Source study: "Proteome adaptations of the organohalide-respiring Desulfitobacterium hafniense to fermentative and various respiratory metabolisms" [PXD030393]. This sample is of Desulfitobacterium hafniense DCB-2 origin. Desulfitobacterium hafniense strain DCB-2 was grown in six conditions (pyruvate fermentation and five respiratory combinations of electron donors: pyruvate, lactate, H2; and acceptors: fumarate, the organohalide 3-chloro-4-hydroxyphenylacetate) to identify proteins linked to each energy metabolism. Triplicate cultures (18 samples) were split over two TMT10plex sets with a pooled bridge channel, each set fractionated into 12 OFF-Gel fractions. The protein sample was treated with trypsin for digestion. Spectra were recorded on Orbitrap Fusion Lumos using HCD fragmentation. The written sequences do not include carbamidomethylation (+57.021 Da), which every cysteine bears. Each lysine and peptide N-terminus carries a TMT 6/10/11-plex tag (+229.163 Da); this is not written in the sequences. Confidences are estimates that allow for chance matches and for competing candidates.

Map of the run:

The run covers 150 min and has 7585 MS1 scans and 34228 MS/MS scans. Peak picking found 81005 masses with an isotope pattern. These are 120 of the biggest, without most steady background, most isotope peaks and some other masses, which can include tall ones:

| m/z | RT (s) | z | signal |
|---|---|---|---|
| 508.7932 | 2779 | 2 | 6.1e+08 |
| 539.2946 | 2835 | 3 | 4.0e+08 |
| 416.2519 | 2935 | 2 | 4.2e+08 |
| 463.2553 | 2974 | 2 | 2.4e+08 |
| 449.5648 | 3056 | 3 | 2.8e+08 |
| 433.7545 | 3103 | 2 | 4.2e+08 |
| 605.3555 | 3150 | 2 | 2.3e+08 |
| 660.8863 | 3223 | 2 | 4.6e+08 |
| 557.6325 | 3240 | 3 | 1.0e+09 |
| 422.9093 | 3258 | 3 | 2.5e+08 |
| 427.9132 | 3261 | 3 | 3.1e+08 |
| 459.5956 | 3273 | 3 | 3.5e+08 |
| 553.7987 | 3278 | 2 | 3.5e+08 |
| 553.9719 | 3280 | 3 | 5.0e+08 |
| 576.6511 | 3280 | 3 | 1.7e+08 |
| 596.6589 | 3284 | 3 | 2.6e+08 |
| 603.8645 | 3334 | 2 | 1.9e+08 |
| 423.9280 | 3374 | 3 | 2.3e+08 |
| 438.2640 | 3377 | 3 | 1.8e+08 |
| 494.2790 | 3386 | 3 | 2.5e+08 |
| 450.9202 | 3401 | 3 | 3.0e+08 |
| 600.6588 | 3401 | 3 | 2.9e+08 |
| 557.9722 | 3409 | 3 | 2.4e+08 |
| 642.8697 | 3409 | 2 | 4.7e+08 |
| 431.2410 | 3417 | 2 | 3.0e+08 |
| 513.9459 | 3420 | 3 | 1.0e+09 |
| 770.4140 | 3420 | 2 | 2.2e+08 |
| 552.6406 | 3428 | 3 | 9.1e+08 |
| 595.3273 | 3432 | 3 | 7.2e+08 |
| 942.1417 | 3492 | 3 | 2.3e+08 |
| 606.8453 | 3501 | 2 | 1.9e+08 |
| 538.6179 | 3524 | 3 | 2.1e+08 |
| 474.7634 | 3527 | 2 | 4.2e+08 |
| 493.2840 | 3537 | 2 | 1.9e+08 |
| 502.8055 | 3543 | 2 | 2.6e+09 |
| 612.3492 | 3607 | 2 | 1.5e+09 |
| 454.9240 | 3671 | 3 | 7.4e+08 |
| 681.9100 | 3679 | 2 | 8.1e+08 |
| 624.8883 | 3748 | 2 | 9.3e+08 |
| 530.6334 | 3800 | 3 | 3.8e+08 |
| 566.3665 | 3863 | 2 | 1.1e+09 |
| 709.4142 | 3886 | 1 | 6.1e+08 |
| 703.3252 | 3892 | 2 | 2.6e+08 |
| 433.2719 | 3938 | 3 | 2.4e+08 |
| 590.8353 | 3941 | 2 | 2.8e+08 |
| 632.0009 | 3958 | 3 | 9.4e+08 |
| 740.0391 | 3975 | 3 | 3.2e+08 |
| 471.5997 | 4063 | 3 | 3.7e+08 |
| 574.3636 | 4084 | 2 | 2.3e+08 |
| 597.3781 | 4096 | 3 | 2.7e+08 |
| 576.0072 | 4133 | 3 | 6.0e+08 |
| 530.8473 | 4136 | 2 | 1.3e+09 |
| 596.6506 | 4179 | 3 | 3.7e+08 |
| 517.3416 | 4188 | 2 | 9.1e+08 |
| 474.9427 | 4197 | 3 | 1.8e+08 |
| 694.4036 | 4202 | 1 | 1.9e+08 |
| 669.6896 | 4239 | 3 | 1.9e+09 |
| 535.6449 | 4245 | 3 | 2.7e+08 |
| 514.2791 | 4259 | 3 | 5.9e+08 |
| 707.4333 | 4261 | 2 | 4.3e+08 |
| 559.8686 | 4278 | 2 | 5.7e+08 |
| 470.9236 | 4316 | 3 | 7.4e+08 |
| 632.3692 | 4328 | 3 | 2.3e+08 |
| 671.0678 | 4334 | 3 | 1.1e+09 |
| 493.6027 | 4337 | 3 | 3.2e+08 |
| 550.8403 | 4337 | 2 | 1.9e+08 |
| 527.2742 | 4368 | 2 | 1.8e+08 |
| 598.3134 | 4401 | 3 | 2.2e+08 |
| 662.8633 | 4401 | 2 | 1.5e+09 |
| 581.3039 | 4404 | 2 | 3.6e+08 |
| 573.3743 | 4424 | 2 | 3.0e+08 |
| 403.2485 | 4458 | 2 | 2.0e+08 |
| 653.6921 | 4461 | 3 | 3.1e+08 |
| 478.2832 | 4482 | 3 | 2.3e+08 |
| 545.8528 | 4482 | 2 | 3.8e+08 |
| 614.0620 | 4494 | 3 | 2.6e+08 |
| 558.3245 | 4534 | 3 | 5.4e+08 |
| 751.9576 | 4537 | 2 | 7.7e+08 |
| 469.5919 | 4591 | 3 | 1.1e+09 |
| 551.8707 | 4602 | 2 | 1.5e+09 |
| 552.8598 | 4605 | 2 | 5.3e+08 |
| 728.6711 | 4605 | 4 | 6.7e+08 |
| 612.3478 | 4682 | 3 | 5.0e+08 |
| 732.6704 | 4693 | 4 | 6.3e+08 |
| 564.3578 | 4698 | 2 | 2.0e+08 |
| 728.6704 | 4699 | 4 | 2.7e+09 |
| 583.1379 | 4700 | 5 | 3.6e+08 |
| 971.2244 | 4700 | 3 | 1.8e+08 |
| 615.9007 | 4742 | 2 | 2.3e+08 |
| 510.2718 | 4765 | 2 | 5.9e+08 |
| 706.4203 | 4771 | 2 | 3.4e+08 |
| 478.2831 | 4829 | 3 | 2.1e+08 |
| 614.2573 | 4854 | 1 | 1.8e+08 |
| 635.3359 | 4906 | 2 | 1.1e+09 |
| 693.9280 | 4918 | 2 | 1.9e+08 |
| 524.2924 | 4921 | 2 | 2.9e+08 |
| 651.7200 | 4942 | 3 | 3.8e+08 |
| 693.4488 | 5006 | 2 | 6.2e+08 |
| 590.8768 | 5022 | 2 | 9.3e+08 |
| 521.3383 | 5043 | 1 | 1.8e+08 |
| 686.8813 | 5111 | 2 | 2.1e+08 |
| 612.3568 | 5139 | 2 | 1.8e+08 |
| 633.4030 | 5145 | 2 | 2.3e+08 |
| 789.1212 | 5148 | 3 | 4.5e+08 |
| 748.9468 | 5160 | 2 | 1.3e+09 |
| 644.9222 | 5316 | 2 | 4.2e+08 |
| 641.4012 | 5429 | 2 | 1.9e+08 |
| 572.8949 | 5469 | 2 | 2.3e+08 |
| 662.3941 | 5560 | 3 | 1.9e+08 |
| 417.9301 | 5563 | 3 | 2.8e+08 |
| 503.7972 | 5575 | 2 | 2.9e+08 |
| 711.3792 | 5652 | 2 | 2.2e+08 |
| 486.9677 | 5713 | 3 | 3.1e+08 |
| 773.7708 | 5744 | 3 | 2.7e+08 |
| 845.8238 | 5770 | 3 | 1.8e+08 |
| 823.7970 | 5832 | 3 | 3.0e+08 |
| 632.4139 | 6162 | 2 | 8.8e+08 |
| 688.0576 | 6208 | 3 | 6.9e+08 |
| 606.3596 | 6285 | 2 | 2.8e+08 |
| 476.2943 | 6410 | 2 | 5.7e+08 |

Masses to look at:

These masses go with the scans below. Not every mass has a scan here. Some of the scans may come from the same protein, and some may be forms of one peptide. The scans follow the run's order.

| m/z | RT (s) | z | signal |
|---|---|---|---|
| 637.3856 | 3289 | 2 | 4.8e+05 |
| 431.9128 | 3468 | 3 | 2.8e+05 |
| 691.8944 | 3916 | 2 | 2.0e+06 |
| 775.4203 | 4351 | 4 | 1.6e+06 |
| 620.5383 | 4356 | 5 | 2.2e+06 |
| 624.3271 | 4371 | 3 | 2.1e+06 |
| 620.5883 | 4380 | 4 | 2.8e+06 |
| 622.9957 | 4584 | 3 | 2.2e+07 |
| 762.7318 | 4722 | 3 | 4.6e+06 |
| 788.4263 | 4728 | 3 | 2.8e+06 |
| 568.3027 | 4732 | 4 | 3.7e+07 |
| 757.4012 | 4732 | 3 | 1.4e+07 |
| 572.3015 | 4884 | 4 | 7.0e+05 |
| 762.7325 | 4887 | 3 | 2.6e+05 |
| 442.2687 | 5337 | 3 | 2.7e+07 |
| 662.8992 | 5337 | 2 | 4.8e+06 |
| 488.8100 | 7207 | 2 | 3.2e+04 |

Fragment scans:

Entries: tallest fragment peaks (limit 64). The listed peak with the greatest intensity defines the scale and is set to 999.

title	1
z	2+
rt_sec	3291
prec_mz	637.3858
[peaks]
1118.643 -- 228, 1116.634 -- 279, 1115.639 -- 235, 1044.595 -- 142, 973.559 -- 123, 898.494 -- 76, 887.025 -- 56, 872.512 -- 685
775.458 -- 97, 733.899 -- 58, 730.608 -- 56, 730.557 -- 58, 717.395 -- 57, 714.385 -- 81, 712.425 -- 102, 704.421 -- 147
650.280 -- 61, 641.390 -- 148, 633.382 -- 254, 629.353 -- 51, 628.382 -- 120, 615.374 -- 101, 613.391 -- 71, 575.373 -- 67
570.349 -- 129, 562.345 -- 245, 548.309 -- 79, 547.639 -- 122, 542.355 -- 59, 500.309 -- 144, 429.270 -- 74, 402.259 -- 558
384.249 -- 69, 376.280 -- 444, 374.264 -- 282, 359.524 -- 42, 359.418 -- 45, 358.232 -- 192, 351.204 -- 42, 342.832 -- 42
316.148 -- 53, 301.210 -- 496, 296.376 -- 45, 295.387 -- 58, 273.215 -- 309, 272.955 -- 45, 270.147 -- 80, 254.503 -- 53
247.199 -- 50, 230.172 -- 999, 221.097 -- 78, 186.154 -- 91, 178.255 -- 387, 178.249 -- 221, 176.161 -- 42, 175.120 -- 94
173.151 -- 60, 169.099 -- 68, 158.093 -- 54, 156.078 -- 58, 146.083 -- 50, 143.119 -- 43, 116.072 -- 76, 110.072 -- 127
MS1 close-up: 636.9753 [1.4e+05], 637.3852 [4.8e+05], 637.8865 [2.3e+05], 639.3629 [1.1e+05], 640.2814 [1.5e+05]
Assignments: y1 +K at 376.28; y3 +GE at 562.35; y4 +A at 633.38; y5 +A at 704.42; y6 +A at 775.46; y7 +P at 872.51; y8 +T at 973.56; b1 +A at 301.21; b2 +T at 402.26; b4 +PA at 570.35; b5 +A at 641.39; b6 +A at 712.43; b8 +GE at 898.49; y4-H2O at 615.37; b2-H2O at 384.25; a1 at 273.22; a2 at 374.26; a4 at 542.36; a5 at 613.39; parent-H2O 2+ at 628.38; PA internal at 169.10; TPA internal at 270.15; whole tag at 230.17
Proposed peptide: ATPAAAGEK - 99%

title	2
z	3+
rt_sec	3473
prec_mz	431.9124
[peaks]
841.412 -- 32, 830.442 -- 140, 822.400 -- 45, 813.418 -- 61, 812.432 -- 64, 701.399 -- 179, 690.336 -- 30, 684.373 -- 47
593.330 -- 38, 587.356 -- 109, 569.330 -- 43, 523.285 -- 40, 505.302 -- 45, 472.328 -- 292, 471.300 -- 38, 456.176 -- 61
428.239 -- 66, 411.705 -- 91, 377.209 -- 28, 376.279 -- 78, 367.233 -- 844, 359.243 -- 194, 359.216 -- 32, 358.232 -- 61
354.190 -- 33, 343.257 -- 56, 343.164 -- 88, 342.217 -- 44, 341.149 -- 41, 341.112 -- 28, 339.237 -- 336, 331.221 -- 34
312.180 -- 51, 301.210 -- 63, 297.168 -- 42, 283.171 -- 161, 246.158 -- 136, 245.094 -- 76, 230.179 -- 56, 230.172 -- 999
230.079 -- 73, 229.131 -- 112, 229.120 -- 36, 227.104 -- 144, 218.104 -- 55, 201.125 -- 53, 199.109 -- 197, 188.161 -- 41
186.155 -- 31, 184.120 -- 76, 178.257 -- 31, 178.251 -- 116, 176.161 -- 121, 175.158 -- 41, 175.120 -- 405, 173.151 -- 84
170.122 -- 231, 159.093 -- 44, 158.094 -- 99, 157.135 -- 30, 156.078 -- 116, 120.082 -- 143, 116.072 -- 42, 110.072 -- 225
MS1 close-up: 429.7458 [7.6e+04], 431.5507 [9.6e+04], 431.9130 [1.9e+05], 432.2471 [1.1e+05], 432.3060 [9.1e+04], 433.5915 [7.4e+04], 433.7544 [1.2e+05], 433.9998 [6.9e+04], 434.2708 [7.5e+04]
Assignments: y1 +R at 175.12; y2 +A at 246.16; y3 +L at 359.24; y4 +L at 472.33; y5 +D at 587.36; y6 +N at 701.40; y7 +E at 830.44; b1 +H at 367.23; b1 2+ at 184.12; b3 +PE at 593.33; b3 2+ at 297.17; b4 2+ +N at 354.19; b5 +D at 822.40; b5 2+ at 411.71; y1-NH3 at 158.09; y2-NH3 at 229.13; y3-NH3 at 342.22; y6-NH3 at 684.37; y7-H2O at 812.43; y7-NH3 at 813.42; a1 at 339.24; PE-CO internal at 199.11; DL-CO internal at 201.13; PE internal at 227.10; DL internal at 229.12; ND internal at 230.08; PEN internal at 341.15; NDL internal at 343.16; PEND internal at 456.18; imm(H) at 110.07; whole tag at 230.17
Proposed peptide: HPENDLLAR - 99%

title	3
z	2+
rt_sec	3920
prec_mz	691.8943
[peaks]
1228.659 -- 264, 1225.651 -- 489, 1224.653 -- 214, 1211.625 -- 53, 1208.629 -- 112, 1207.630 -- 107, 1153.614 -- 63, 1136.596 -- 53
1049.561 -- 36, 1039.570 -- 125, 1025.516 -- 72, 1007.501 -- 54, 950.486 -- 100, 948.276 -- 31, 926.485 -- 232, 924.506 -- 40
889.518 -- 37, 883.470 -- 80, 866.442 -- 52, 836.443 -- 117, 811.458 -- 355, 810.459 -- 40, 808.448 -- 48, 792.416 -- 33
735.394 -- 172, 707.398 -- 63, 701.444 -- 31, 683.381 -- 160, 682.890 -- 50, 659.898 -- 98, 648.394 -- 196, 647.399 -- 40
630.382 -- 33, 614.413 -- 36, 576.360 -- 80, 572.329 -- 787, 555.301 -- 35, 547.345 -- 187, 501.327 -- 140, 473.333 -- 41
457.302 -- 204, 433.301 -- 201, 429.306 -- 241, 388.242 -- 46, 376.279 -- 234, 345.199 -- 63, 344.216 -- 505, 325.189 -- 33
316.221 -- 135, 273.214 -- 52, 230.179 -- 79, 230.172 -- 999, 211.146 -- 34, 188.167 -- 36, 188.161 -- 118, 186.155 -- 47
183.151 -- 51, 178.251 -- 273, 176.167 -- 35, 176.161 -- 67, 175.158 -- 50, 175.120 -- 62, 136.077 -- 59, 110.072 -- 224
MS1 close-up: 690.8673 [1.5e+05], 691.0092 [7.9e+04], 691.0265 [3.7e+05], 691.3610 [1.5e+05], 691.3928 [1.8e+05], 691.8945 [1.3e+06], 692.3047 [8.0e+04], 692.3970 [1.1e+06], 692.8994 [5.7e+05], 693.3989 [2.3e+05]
Assignments: y1 +K at 376.28; y2 +G at 433.30; y3 +N at 547.35; y4 +T at 648.39; y5 +Y at 811.46; y6 +D at 926.49; y7 +I at 1039.57; b1 +N at 344.22; b2 +I at 457.30; b3 +D at 572.33; b4 +Y at 735.39; b5 +T at 836.44; b6 +N at 950.49; b7 +G at 1007.50; y4-H2O at 630.38; b3-NH3 at 555.30; a1 at 316.22; a2 at 429.31; a4 at 707.40; a5 at 808.45; parent-H2O 2+ at 682.89; parent-NH3 2+ at 683.38; imm(Y) at 136.08; whole tag at 230.17
Proposed peptide: NIDYTNGK - 99%

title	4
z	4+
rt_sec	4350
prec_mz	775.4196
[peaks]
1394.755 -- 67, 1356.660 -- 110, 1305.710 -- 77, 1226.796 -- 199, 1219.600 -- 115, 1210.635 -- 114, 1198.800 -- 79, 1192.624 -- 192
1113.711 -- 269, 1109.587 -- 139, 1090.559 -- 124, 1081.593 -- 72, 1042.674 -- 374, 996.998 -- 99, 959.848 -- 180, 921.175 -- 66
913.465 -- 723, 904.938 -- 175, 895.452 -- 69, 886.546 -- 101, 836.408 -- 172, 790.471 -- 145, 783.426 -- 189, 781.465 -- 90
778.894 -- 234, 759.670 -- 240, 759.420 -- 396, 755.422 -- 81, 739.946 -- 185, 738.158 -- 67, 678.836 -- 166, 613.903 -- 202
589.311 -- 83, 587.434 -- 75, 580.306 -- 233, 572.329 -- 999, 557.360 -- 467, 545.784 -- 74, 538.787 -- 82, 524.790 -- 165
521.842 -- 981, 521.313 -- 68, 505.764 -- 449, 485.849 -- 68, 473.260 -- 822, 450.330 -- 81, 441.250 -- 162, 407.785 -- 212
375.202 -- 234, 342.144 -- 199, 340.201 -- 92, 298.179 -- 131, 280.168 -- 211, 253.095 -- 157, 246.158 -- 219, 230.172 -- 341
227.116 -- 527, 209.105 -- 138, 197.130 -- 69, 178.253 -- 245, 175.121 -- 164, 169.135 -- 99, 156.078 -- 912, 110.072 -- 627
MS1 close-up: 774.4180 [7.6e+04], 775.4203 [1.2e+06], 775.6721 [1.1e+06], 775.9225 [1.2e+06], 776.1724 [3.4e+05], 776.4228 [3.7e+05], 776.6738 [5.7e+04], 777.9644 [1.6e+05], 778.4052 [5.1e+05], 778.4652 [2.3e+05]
Assignments: y1 +R at 175.12; y2 +A at 246.16; y3 +E at 375.20; b1 +K at 587.43; b3 2+ +LN at 407.79; b5 +LD at 1042.67; b5 2+ at 521.84; b6 +A at 1113.71; b6 2+ at 557.36; b7 +I at 1226.80; b7 2+ at 613.90; b9 2+ +HD at 739.95; b10 2+ +T at 790.47; y7-CH4SO at 1090.56; y8-CH4SO at 1219.60; y9-CH4SO at 1356.66; b10-H2O 2+ at 781.47; a7 at 1198.80; parent-CH4SO 4+ at 759.42; imm(H) at 110.07; whole tag at 230.17; parent-CH4SO 4+ isotope at 759.67
Proposed peptide: KLNLDAIHDTVHEM(ox)CKDEAR - 99%

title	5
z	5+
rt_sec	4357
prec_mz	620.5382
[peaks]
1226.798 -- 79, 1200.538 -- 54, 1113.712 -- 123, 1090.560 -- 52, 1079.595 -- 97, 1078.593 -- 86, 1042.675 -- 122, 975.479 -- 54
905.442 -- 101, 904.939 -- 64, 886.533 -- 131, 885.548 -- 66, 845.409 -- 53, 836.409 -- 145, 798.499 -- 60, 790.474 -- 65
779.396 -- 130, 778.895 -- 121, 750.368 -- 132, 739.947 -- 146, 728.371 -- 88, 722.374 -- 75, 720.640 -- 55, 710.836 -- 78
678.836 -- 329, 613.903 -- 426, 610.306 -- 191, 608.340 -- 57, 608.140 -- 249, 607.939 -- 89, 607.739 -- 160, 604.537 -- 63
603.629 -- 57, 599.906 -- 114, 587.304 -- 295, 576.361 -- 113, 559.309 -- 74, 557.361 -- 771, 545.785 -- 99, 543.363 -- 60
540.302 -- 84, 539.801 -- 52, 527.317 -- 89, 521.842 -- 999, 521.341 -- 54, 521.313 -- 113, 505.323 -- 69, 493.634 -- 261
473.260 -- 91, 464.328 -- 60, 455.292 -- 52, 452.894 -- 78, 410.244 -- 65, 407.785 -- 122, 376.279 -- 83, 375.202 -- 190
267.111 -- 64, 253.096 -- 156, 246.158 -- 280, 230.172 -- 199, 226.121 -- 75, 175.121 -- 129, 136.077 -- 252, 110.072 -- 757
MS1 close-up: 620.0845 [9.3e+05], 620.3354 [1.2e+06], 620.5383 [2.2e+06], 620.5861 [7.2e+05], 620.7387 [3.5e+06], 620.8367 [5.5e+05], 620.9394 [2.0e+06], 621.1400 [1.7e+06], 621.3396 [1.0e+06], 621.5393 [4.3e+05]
The same neutral mass as scan 4, in a different charge state and at about the same time. The peaks in common include that scan's b6 2+, b7, b7 2+, b9 2+, b10 2+, y1, y2 and y3.
Assignments: y1 +R at 175.12; y2 +A at 246.16; y3 +E at 375.20; y9 2+ at 710.84; b3 2+ +KLN at 407.79; b4 2+ +L at 464.33; b5 +D at 1042.68; b5 2+ at 521.84; b6 +A at 1113.71; b6 2+ at 557.36; b7 +I at 1226.80; b7 2+ at 613.90; b8 3+ +H at 455.29; b9 2+ +D at 739.95; b9 3+ at 493.63; b10 2+ +T at 790.47; b10 3+ at 527.32; y7-CH4SO at 1090.56; y9-CH4SO 2+ at 678.84; parent-CH4SO 5+ at 607.74; HD internal at 253.10; HE internal at 267.11; imm(H) at 110.07; whole tag at 230.17; parent-CH4SO 5+ isotope at 607.94; parent-CH4SO 5+ 2nd isotope at 608.14; parent-CH4SO 5+ 3rd isotope at 608.34
Proposed peptide: KLNLDAIHDTVHEM(ox)CKDEAR - 99%

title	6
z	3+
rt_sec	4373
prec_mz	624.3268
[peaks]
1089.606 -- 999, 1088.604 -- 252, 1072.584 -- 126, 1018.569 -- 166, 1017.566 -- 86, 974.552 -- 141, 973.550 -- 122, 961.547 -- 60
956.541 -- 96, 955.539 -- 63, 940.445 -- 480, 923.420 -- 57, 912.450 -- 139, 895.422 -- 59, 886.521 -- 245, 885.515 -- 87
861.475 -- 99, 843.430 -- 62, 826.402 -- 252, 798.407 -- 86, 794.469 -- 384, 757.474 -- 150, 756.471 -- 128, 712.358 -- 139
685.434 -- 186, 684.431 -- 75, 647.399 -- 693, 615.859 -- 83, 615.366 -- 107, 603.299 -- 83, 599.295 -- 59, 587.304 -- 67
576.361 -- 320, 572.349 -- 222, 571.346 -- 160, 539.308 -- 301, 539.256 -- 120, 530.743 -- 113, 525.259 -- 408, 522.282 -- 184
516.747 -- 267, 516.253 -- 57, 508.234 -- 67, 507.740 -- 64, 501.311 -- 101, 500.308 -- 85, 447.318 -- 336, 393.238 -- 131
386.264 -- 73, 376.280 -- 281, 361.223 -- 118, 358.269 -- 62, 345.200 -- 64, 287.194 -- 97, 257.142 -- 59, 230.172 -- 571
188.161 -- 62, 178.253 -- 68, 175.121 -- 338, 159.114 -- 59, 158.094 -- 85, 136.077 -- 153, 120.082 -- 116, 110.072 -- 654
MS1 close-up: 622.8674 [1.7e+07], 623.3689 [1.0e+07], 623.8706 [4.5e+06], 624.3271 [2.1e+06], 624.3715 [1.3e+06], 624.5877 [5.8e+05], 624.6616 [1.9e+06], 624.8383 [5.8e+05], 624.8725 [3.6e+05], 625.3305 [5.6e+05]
Assignments: y1 +K at 376.28; y2 +A at 447.32; y3 +E at 576.36; y4 +A at 647.40; y5 +F at 794.47; b1 +Y at 393.24; b2 +E at 522.28; b3 +W(kyn) at 712.36; b4 +N at 826.40; b5 +N at 940.45; b6 2+ +H at 539.26; y1-H2O at 358.27; b5-NH3 at 923.42; b6-NH3 2+ at 530.74; a4 at 798.41; a5 at 912.45; imm(H) at 110.07; imm(F) at 120.08; imm(Y) at 136.08; whole tag at 230.17
Proposed peptide: YEW(kyn)NNHFAEAK - 90%

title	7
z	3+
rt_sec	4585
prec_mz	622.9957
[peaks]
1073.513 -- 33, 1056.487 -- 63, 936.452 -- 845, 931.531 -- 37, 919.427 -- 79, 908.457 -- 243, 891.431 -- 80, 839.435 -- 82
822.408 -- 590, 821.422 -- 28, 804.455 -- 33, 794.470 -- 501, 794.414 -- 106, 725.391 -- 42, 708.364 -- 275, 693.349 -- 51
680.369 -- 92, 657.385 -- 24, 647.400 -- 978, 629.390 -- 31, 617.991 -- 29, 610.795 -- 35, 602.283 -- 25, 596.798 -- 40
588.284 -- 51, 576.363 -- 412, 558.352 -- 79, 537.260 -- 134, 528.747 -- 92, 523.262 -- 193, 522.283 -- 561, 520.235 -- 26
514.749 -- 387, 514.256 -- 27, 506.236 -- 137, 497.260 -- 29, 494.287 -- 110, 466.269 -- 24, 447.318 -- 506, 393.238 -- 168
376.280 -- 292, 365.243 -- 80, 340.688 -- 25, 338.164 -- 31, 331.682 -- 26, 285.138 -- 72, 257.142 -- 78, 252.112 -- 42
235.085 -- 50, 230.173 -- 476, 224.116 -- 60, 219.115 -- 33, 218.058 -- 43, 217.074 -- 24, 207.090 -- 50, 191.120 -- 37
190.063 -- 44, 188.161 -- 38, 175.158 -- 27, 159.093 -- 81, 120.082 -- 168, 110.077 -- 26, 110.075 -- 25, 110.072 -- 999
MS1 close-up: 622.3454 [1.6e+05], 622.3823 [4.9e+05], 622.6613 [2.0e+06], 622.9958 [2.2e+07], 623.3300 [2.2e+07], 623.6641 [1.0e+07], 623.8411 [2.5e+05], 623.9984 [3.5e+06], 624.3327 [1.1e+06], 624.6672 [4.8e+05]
Relative to scan 6, the neutral mass is about 3.99 Da lighter. Recurring here: that scan's b1, b2, y1, y2, y3, y4 and y5. Shifted by that mass, divided by the ion's charge: that scan's b3 to 708.36, b4 to 822.41, b5 to 936.45, b6 2+ to 537.26.
Assignments: y1 +K at 376.28; y2 +A at 447.32; y3 +E at 576.36; y4 +A at 647.40; y5 +F at 794.47; y6 +H at 931.53; y6 2+ at 466.27; b1 +Y at 393.24; b2 +E at 522.28; b3 +W at 708.36; b4 +N at 822.41; b5 +N at 936.45; b6 +H at 1073.51; b6 2+ at 537.26; b7 2+ +F at 610.80; y3-H2O at 558.35; y4-H2O at 629.39; b5-NH3 at 919.43; b6-NH3 at 1056.49; b6-NH3 2+ at 528.75; b7-NH3 2+ at 602.28; a1 at 365.24; a2 at 494.29; a3 at 680.37; a4 at 794.41; a5 at 908.46; FA-CO internal at 191.12; FA internal at 219.12; NH-CO internal at 224.12; NH internal at 252.11; HF-CO internal at 257.14; HF internal at 285.14; imm(H) at 110.07; imm(F) at 120.08; imm(W) at 159.09; whole tag at 230.17
Proposed peptide: YEWNNHFAEAK - 99%

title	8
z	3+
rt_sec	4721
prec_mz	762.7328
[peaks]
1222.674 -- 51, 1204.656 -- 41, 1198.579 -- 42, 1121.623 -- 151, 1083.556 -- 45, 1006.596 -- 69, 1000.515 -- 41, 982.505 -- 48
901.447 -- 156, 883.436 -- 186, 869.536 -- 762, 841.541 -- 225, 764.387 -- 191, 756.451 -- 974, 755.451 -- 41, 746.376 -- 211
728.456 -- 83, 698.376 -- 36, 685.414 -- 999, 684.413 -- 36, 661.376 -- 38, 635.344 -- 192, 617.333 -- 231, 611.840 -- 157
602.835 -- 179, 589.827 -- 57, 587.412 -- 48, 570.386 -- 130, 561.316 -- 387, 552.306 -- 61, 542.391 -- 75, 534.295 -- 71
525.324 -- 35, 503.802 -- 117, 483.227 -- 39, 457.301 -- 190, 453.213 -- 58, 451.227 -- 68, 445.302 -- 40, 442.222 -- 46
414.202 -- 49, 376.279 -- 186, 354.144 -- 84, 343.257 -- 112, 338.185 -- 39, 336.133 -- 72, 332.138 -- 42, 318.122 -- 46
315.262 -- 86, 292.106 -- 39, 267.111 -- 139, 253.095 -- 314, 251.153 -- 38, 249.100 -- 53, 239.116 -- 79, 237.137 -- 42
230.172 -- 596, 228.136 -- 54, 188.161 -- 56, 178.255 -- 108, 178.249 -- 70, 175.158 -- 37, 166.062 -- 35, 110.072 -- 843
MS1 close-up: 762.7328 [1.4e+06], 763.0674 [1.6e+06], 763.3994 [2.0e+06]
Assignments: y1 +K at 376.28; y5 2+ at 483.23; b1 +L at 343.26; b2 +N at 457.30; b3 +L at 570.39; b4 +D at 685.41; b5 +A at 756.45; b6 +I at 869.54; b7 +H at 1006.60; b7 2+ at 503.80; b8 +D at 1121.62; b8 2+ at 561.32; b9 +T at 1222.67; b9 2+ at 611.84; b10 2+ +V at 661.38; b8-H2O 2+ at 552.31; b9-H2O at 1204.66; b9-H2O 2+ at 602.84; a1 at 315.26; a3 at 542.39; a5 at 728.46; a6 at 841.54; NL internal at 228.14; VH internal at 237.14; HE-CO internal at 239.12; HE-H2O internal at 249.10; IH internal at 251.15; HD internal at 253.10; HE internal at 267.11; HDT-H2O internal at 336.13; TVH internal at 338.19; HDT internal at 354.14; NLDA internal at 414.20; HDTV internal at 453.21; imm(H) at 110.07; whole tag at 230.17
Proposed peptide: LNLDAIHDTVHEM(diox)CK - 90%

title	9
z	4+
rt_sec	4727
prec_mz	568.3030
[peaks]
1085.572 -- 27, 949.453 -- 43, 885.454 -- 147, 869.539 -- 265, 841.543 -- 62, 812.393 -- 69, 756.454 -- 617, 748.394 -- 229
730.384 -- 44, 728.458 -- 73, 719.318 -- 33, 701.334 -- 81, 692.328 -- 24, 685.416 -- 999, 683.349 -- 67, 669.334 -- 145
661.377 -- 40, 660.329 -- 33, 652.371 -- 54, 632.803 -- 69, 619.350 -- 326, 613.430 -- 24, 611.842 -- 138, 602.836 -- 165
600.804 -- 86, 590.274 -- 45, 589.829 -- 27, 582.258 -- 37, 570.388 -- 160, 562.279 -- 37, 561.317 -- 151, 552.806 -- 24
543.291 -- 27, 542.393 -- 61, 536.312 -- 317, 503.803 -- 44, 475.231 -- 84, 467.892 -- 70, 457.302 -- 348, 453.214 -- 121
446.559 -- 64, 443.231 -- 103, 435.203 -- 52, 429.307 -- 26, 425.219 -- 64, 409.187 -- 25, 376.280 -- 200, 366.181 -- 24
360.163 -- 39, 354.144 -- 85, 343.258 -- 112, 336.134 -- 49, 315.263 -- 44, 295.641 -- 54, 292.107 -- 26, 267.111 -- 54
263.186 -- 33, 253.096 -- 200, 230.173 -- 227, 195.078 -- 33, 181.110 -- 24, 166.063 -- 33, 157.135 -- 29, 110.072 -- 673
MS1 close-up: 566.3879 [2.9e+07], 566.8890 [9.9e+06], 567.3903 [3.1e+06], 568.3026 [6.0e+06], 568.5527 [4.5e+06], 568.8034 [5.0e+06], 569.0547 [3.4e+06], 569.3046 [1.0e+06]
Against scan 8, the neutral mass is about 15.99 Da lighter. The peaks in common include that scan's b4, b5, b6, b7 2+, b8 2+, b9 2+, b10 2+ and y1. Moved by the same mass, divided by the ion's charge: that scan's y5 2+ to 475.23.
Assignments: y1 +K at 376.28; y2 +C at 536.31; y3 +M(ox) at 683.35; y4 +E at 812.39; y5 +H at 949.45; y5 2+ at 475.23; y8 2+ +DTV at 632.80; y9 2+ +H at 701.33; y9 3+ at 467.89; b1 +L at 343.26; b2 +N at 457.30; b3 +L at 570.39; b4 +D at 685.42; b5 +A at 756.45; b6 +I at 869.54; b7 2+ +H at 503.80; b8 2+ +D at 561.32; b9 2+ +T at 611.84; b10 2+ +V at 661.38; y3-CH4SO at 619.35; y4-CH4SO at 748.39; y5-CH4SO at 885.45; y5-CH4SO 2+ at 443.23; y7-CH4SO at 1085.57; y8-CH4SO 2+ at 600.80; y9-CH4SO 2+ at 669.33; y9-H2O 2+ at 692.33; b8-NH3 2+ at 552.81; b9-H2O 2+ at 602.84; b10-H2O 2+ at 652.37; a1 at 315.26; a2 at 429.31; a3 at 542.39; a5 at 728.46; a6 at 841.54; HD internal at 253.10; HE internal at 267.11; HDT-H2O internal at 336.13; HDT internal at 354.14; IHD internal at 366.18; HDTV internal at 453.21; imm(H) at 110.07; whole tag at 230.17
Proposed peptide: LNLDAIHDTVHEM(ox)CK - 99%

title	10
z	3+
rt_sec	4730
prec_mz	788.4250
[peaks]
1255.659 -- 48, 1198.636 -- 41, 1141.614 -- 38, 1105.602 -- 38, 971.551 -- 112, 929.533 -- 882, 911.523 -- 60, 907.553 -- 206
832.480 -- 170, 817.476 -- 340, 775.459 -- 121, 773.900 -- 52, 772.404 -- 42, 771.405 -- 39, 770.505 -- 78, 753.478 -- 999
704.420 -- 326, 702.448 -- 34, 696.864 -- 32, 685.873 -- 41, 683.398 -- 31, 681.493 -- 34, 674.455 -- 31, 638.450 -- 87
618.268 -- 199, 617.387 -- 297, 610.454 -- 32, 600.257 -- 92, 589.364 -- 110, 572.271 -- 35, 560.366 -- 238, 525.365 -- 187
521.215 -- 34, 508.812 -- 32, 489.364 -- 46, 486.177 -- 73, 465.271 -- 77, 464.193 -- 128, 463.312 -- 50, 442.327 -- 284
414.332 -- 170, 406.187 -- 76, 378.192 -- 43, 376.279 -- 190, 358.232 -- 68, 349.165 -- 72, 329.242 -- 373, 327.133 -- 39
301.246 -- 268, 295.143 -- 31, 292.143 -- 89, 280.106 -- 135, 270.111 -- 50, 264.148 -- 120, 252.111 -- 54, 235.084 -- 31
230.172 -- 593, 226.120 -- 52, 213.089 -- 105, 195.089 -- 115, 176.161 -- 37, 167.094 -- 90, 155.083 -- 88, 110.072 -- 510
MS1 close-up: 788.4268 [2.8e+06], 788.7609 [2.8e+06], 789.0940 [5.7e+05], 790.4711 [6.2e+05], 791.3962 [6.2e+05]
Assignments: y1 +K at 376.28; y2 +S at 463.31; y3 +P at 560.37; y4 +G at 617.39; y5 +S at 704.42; y6 +A at 775.46; y7 +G at 832.48; y8 +P at 929.53; y8 2+ at 465.27; y10 +PD at 1141.61; y11 +G at 1198.64; y12 +G at 1255.66; y13 2+ +H at 696.86; y15 2+ +PG at 773.90; b1 +V at 329.24; b2 +I at 442.33; b3 +M(ox) at 589.36; b4 +L at 702.45; b5 +D at 817.48; b7 +PG at 971.55; y8-H2O at 911.52; b3-CH4SO at 525.37; b4-CH4SO at 638.45; b5-CH4SO at 753.48; b7-CH4SO at 907.55; a1 at 301.25; a2 at 414.33; a4 at 674.46; PG internal at 155.08; GH-CO internal at 167.09; GH internal at 195.09; DP internal at 213.09; PGA internal at 226.12; GHG internal at 252.11; DPG internal at 270.11; PGH internal at 292.14; GGPD internal at 327.13; PGHG internal at 349.17; PGHGG internal at 406.19; imm(H) at 110.07; whole tag at 230.17
Proposed peptide: VIM(ox)LDPGHGGPDPGASGPSK - 99%

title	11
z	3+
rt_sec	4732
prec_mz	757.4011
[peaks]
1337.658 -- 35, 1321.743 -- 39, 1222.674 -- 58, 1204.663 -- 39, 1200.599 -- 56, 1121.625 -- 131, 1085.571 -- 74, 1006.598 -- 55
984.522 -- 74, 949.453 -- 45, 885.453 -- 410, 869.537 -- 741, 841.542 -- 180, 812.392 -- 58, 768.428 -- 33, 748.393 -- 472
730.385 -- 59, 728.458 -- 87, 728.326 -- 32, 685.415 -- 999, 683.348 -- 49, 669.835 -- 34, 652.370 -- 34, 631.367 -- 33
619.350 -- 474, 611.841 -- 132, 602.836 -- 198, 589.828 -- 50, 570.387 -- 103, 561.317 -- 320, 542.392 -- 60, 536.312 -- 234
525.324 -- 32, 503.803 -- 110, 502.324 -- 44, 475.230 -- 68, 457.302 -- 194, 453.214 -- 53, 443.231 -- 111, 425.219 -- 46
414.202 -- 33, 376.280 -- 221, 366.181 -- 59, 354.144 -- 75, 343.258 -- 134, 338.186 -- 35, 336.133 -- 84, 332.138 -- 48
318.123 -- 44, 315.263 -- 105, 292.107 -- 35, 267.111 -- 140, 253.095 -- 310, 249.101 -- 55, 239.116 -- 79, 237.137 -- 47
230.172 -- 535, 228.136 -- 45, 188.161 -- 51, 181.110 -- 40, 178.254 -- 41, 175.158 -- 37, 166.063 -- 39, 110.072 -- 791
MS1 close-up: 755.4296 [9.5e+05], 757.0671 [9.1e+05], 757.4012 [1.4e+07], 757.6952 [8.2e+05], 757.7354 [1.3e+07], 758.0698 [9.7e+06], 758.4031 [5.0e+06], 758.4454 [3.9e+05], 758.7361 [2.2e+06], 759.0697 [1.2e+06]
The same neutral mass as scan 9, in a different charge state and at about the same time. Shared peaks include that scan's b8 2+, b9 2+, y1, y2, y3, y4, y5 and y5 2+.
Assignments: y1 +K at 376.28; y2 +C at 536.31; y3 +M(ox) at 683.35; y4 +E at 812.39; y5 +H at 949.45; y5 2+ at 475.23; b1 +L at 343.26; b2 +N at 457.30; b3 +L at 570.39; b4 +D at 685.42; b6 +AI at 869.54; b7 +H at 1006.60; b7 2+ at 503.80; b8 +D at 1121.63; b8 2+ at 561.32; b9 +T at 1222.67; b9 2+ at 611.84; b10 +V at 1321.74; y3-CH4SO at 619.35; y4-CH4SO at 748.39; y5-CH4SO at 885.45; y5-CH4SO 2+ at 443.23; y6-CH4SO at 984.52; y7-CH4SO at 1085.57; y8-CH4SO at 1200.60; y9-CH4SO at 1337.66; b9-H2O at 1204.66; b9-H2O 2+ at 602.84; b10-H2O 2+ at 652.37; a1 at 315.26; a3 at 542.39; a6 at 841.54; NL internal at 228.14; VH internal at 237.14; HE-CO internal at 239.12; HE-H2O internal at 249.10; HD internal at 253.10; HE internal at 267.11; HDT-H2O internal at 336.13; TVH internal at 338.19; HDT internal at 354.14; IHD internal at 366.18; NLDA internal at 414.20; HDTV internal at 453.21; imm(H) at 110.07; whole tag at 230.17
Proposed peptide: LNLDAIHDTVHEM(ox)CK - 99%

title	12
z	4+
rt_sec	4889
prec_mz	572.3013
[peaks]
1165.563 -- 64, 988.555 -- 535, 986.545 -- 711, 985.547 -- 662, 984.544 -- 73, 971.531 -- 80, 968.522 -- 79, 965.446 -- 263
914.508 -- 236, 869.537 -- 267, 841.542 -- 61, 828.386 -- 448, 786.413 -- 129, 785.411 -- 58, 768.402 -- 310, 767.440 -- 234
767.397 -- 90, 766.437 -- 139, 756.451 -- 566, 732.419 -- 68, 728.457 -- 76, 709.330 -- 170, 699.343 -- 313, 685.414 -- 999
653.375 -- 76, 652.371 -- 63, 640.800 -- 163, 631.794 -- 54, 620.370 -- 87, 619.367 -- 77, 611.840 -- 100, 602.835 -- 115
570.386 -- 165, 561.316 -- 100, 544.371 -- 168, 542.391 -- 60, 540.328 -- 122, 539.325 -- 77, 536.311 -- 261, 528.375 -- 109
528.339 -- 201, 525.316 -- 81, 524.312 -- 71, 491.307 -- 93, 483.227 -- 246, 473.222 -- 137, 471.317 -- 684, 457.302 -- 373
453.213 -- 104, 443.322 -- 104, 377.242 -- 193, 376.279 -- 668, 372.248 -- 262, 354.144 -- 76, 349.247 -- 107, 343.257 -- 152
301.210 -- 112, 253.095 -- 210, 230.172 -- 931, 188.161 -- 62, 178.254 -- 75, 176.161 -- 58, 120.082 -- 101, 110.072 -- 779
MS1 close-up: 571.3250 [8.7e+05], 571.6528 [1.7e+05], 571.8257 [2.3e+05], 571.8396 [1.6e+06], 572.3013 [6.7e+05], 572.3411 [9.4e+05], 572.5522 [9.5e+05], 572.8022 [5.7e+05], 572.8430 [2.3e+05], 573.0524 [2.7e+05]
The same neutral mass as scan 8, at another charge, but 3 min later. Shared peaks include scan 8's b3, b4, b5, b6, b8 2+, b9 2+, y1 and y5 2+.
Assignments: y1 +K at 376.28; y2 +C at 536.31; y3 +M(diox) at 699.34; y4 +E at 828.39; y5 +H at 965.45; y5 2+ at 483.23; y7 +TV at 1165.56; y8 2+ +D at 640.80; y9 2+ +H at 709.33; y9 3+ at 473.22; b1 +L at 343.26; b2 +N at 457.30; b3 +L at 570.39; b4 +D at 685.41; b5 +A at 756.45; b6 +I at 869.54; b8 2+ +HD at 561.32; b9 2+ +T at 611.84; y8-H2O 2+ at 631.79; b9-H2O 2+ at 602.84; b10-H2O 2+ at 652.37; a3 at 542.39; a5 at 728.46; a6 at 841.54; HD internal at 253.10; HDT internal at 354.14; HDTV internal at 453.21; imm(H) at 110.07; whole tag at 230.17
Proposed peptide: LNLDAIHDTVHEM(diox)CK - 90%

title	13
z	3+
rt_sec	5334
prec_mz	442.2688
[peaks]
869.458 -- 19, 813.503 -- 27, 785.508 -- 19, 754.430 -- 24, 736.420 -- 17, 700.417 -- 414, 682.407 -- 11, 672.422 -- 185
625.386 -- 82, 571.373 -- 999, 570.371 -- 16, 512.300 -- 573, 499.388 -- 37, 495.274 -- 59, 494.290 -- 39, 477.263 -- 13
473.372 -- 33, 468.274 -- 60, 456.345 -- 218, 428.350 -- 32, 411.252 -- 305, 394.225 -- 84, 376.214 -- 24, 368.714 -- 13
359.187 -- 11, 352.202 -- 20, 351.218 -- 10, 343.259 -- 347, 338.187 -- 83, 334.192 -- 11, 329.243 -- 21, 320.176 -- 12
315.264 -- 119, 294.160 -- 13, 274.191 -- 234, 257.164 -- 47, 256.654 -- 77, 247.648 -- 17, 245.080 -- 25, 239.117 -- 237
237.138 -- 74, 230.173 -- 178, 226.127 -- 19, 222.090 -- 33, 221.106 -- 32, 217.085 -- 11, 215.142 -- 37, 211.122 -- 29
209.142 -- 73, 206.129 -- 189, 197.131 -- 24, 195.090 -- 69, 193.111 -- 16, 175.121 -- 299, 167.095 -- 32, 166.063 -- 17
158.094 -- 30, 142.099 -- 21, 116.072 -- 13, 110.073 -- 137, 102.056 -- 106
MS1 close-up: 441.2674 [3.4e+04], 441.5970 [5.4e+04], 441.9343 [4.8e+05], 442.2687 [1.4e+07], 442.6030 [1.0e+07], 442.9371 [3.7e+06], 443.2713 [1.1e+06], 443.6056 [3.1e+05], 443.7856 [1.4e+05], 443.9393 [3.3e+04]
Assignments: y1 +R at 175.12; y2 +V at 274.19; y3 +H at 411.25; y3 2+ at 206.13; y4 +T at 512.30; y4 2+ at 256.65; y5 +I at 625.39; y6 +E at 754.43; y7 +D at 869.46; b1 +L at 343.26; b2 +L at 456.35; b3 +D at 571.37; b4 +E at 700.42; b5 +I at 813.50; y1-NH3 at 158.09; y2-NH3 at 257.16; y3-NH3 at 394.23; y4-H2O at 494.29; y4-NH3 at 495.27; y4-H2O 2+ at 247.65; y6-H2O at 736.42; y6-H2O 2+ at 368.71; b4-H2O at 682.41; a1 at 315.26; a2 at 428.35; a4 at 672.42; a5 at 785.51; IT-H2O internal at 197.13; HV-CO internal at 209.14; TH-CO internal at 211.12; IT internal at 215.14; DE-CO internal at 217.09; TH-H2O internal at 221.11; HV internal at 237.14; TH internal at 239.12; DE internal at 245.08; THV-H2O internal at 320.18; ITH-H2O internal at 334.19; THV internal at 338.19; ITH internal at 352.20; imm(E) at 102.06; imm(H) at 110.07; whole tag at 230.17
Proposed peptide: LLDEITHVR - 99%

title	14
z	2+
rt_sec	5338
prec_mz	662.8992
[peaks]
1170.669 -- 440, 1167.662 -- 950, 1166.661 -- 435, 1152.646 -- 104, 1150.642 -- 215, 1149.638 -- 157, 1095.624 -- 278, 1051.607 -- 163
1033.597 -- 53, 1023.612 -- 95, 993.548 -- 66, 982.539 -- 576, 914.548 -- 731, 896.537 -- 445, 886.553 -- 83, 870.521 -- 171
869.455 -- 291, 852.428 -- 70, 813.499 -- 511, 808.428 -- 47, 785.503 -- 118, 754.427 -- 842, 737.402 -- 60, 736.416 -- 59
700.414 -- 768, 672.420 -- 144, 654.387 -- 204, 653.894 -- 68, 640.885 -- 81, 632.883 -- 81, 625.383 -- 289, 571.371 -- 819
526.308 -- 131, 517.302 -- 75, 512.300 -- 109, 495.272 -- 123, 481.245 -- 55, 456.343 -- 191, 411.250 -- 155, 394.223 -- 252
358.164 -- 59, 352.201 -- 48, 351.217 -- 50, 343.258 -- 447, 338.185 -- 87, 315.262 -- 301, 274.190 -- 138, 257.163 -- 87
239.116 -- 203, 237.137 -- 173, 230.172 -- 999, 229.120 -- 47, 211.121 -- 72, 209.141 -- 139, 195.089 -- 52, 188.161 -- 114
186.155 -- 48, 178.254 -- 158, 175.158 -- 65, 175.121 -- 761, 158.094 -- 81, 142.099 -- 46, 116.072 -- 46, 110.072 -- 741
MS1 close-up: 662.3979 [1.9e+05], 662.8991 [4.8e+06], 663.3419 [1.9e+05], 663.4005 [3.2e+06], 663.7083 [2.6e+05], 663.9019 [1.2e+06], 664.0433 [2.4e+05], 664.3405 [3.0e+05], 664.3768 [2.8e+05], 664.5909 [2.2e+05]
Same neutral mass as scan 13, at another charge and at about the same time. Shared peaks include scan 13's b5, y1, y2, y3, y4, y5, y6 and y7.
Assignments: y1 +R at 175.12; y2 +V at 274.19; y3 +H at 411.25; y4 +T at 512.30; y5 +I at 625.38; y6 +E at 754.43; y7 +D at 869.46; y8 +L at 982.54; b1 +L at 343.26; b2 +L at 456.34; b3 +D at 571.37; b4 +E at 700.41; b5 +I at 813.50; b6 +T at 914.55; b7 +H at 1051.61; b7 2+ at 526.31; y1-NH3 at 158.09; y2-NH3 at 257.16; y3-NH3 at 394.22; y4-NH3 at 495.27; y6-H2O at 736.42; y6-NH3 at 737.40; y7-NH3 at 852.43; b6-H2O at 896.54; b7-H2O at 1033.60; b7-H2O 2+ at 517.30; a1 at 315.26; a4 at 672.42; a5 at 785.50; a6 at 886.55; a7 at 1023.61; parent-H2O 2+ at 653.89; parent-NH3 2+ at 654.39; HV-CO internal at 209.14; TH-CO internal at 211.12; LD internal at 229.12; HV internal at 237.14; TH internal at 239.12; THV internal at 338.19; ITH internal at 352.20; LDE internal at 358.16; EITH internal at 481.25; imm(H) at 110.07; whole tag at 230.17
Proposed peptide: LLDEITHVR - 99%

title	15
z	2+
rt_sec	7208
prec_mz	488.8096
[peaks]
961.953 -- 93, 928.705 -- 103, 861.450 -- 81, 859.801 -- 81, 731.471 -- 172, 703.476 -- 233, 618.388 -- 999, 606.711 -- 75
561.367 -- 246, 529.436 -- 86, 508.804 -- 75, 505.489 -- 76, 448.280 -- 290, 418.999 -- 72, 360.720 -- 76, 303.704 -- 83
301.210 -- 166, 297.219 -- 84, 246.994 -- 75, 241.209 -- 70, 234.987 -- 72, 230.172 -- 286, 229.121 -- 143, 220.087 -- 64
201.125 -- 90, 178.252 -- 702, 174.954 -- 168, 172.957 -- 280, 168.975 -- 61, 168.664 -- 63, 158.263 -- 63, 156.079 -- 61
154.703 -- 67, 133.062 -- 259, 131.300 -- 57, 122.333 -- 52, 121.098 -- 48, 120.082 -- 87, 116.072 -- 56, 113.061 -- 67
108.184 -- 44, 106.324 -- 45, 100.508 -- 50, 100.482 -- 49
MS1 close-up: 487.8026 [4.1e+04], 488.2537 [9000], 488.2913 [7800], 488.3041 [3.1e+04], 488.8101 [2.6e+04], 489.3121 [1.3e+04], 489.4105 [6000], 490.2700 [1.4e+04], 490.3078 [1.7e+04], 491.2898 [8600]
Assignments: y1 +N at 133.06; b1 +A at 301.21; b2 +F at 448.28; b3 +L at 561.37; b4 +G at 618.39; b5 +L at 731.47; y2-NH3 at 229.12; a5 at 703.48; imm(F) at 120.08; whole tag at 230.17
Proposed peptide: AFLGLLN - 99%

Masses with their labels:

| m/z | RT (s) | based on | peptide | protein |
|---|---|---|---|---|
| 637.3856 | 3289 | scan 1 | ATPAAAGEK | N-acetylmuramoyl-L-alanine amidase (B8FW88) |
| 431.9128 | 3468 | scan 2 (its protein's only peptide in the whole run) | HPENDLLAR | Beta-lactamase domain protein (B8G2H6) (rests on one peptide) |
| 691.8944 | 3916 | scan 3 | NIDYTNGK | Glycosyl transferase family 2 (B8FTV3) |
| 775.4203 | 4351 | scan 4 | KLNLDAIHDTVHEM(ox)CKDEAR | Rubrerythrin (B8FWS0) |
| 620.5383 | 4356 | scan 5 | KLNLDAIHDTVHEM(ox)CKDEAR | Rubrerythrin (B8FWS0) |
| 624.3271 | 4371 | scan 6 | YEW(kyn)NNHFAEAK | Glycosyl transferase family 2 (B8FTV3) |
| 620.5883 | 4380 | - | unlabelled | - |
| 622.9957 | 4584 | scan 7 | YEWNNHFAEAK | Glycosyl transferase family 2 (B8FTV3) |
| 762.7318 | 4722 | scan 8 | LNLDAIHDTVHEM(diox)CK | Rubrerythrin (B8FWS0) |
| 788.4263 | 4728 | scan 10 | VIM(ox)LDPGHGGPDPGASGPSK | N-acetylmuramoyl-L-alanine amidase (B8FW88) |
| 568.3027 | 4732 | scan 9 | LNLDAIHDTVHEM(ox)CK | Rubrerythrin (B8FWS0) |
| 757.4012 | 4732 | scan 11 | LNLDAIHDTVHEM(ox)CK | Rubrerythrin (B8FWS0) |
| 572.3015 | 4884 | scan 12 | LNLDAIHDTVHEM(diox)CK | Rubrerythrin (B8FWS0) |
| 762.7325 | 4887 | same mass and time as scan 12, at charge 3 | LNLDAIHDTVHEM(diox)CK | Rubrerythrin (B8FWS0) |
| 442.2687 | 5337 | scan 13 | LLDEITHVR | Glycosyl transferase family 2 (B8FTV3) |
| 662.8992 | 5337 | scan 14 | LLDEITHVR | Glycosyl transferase family 2 (B8FTV3) |
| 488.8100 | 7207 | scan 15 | AFLGLLN | Rubrerythrin (B8FWS0) |

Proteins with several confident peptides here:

- Scans 1 and 10: 2 peptides of N-acetylmuramoyl-L-alanine amidase (Dhaf_2674, B8FW88). These scans cover residues 492-500 and 667-686 of its 860 residues.
- Scans 3, 6, 7, 13 and 14: 3 peptides of Glycosyl transferase family 2 (Dhaf_4188, B8FTV3). These scans cover residues 55-65 and 114-130 of its 644 residues.
- Scans 4, 5, 8, 9, 11, 12 and 15: 3 peptides of Rubrerythrin (Dhaf_4567, B8FWS0). These scans cover residues 148-167 and 171-177 of its 181 residues.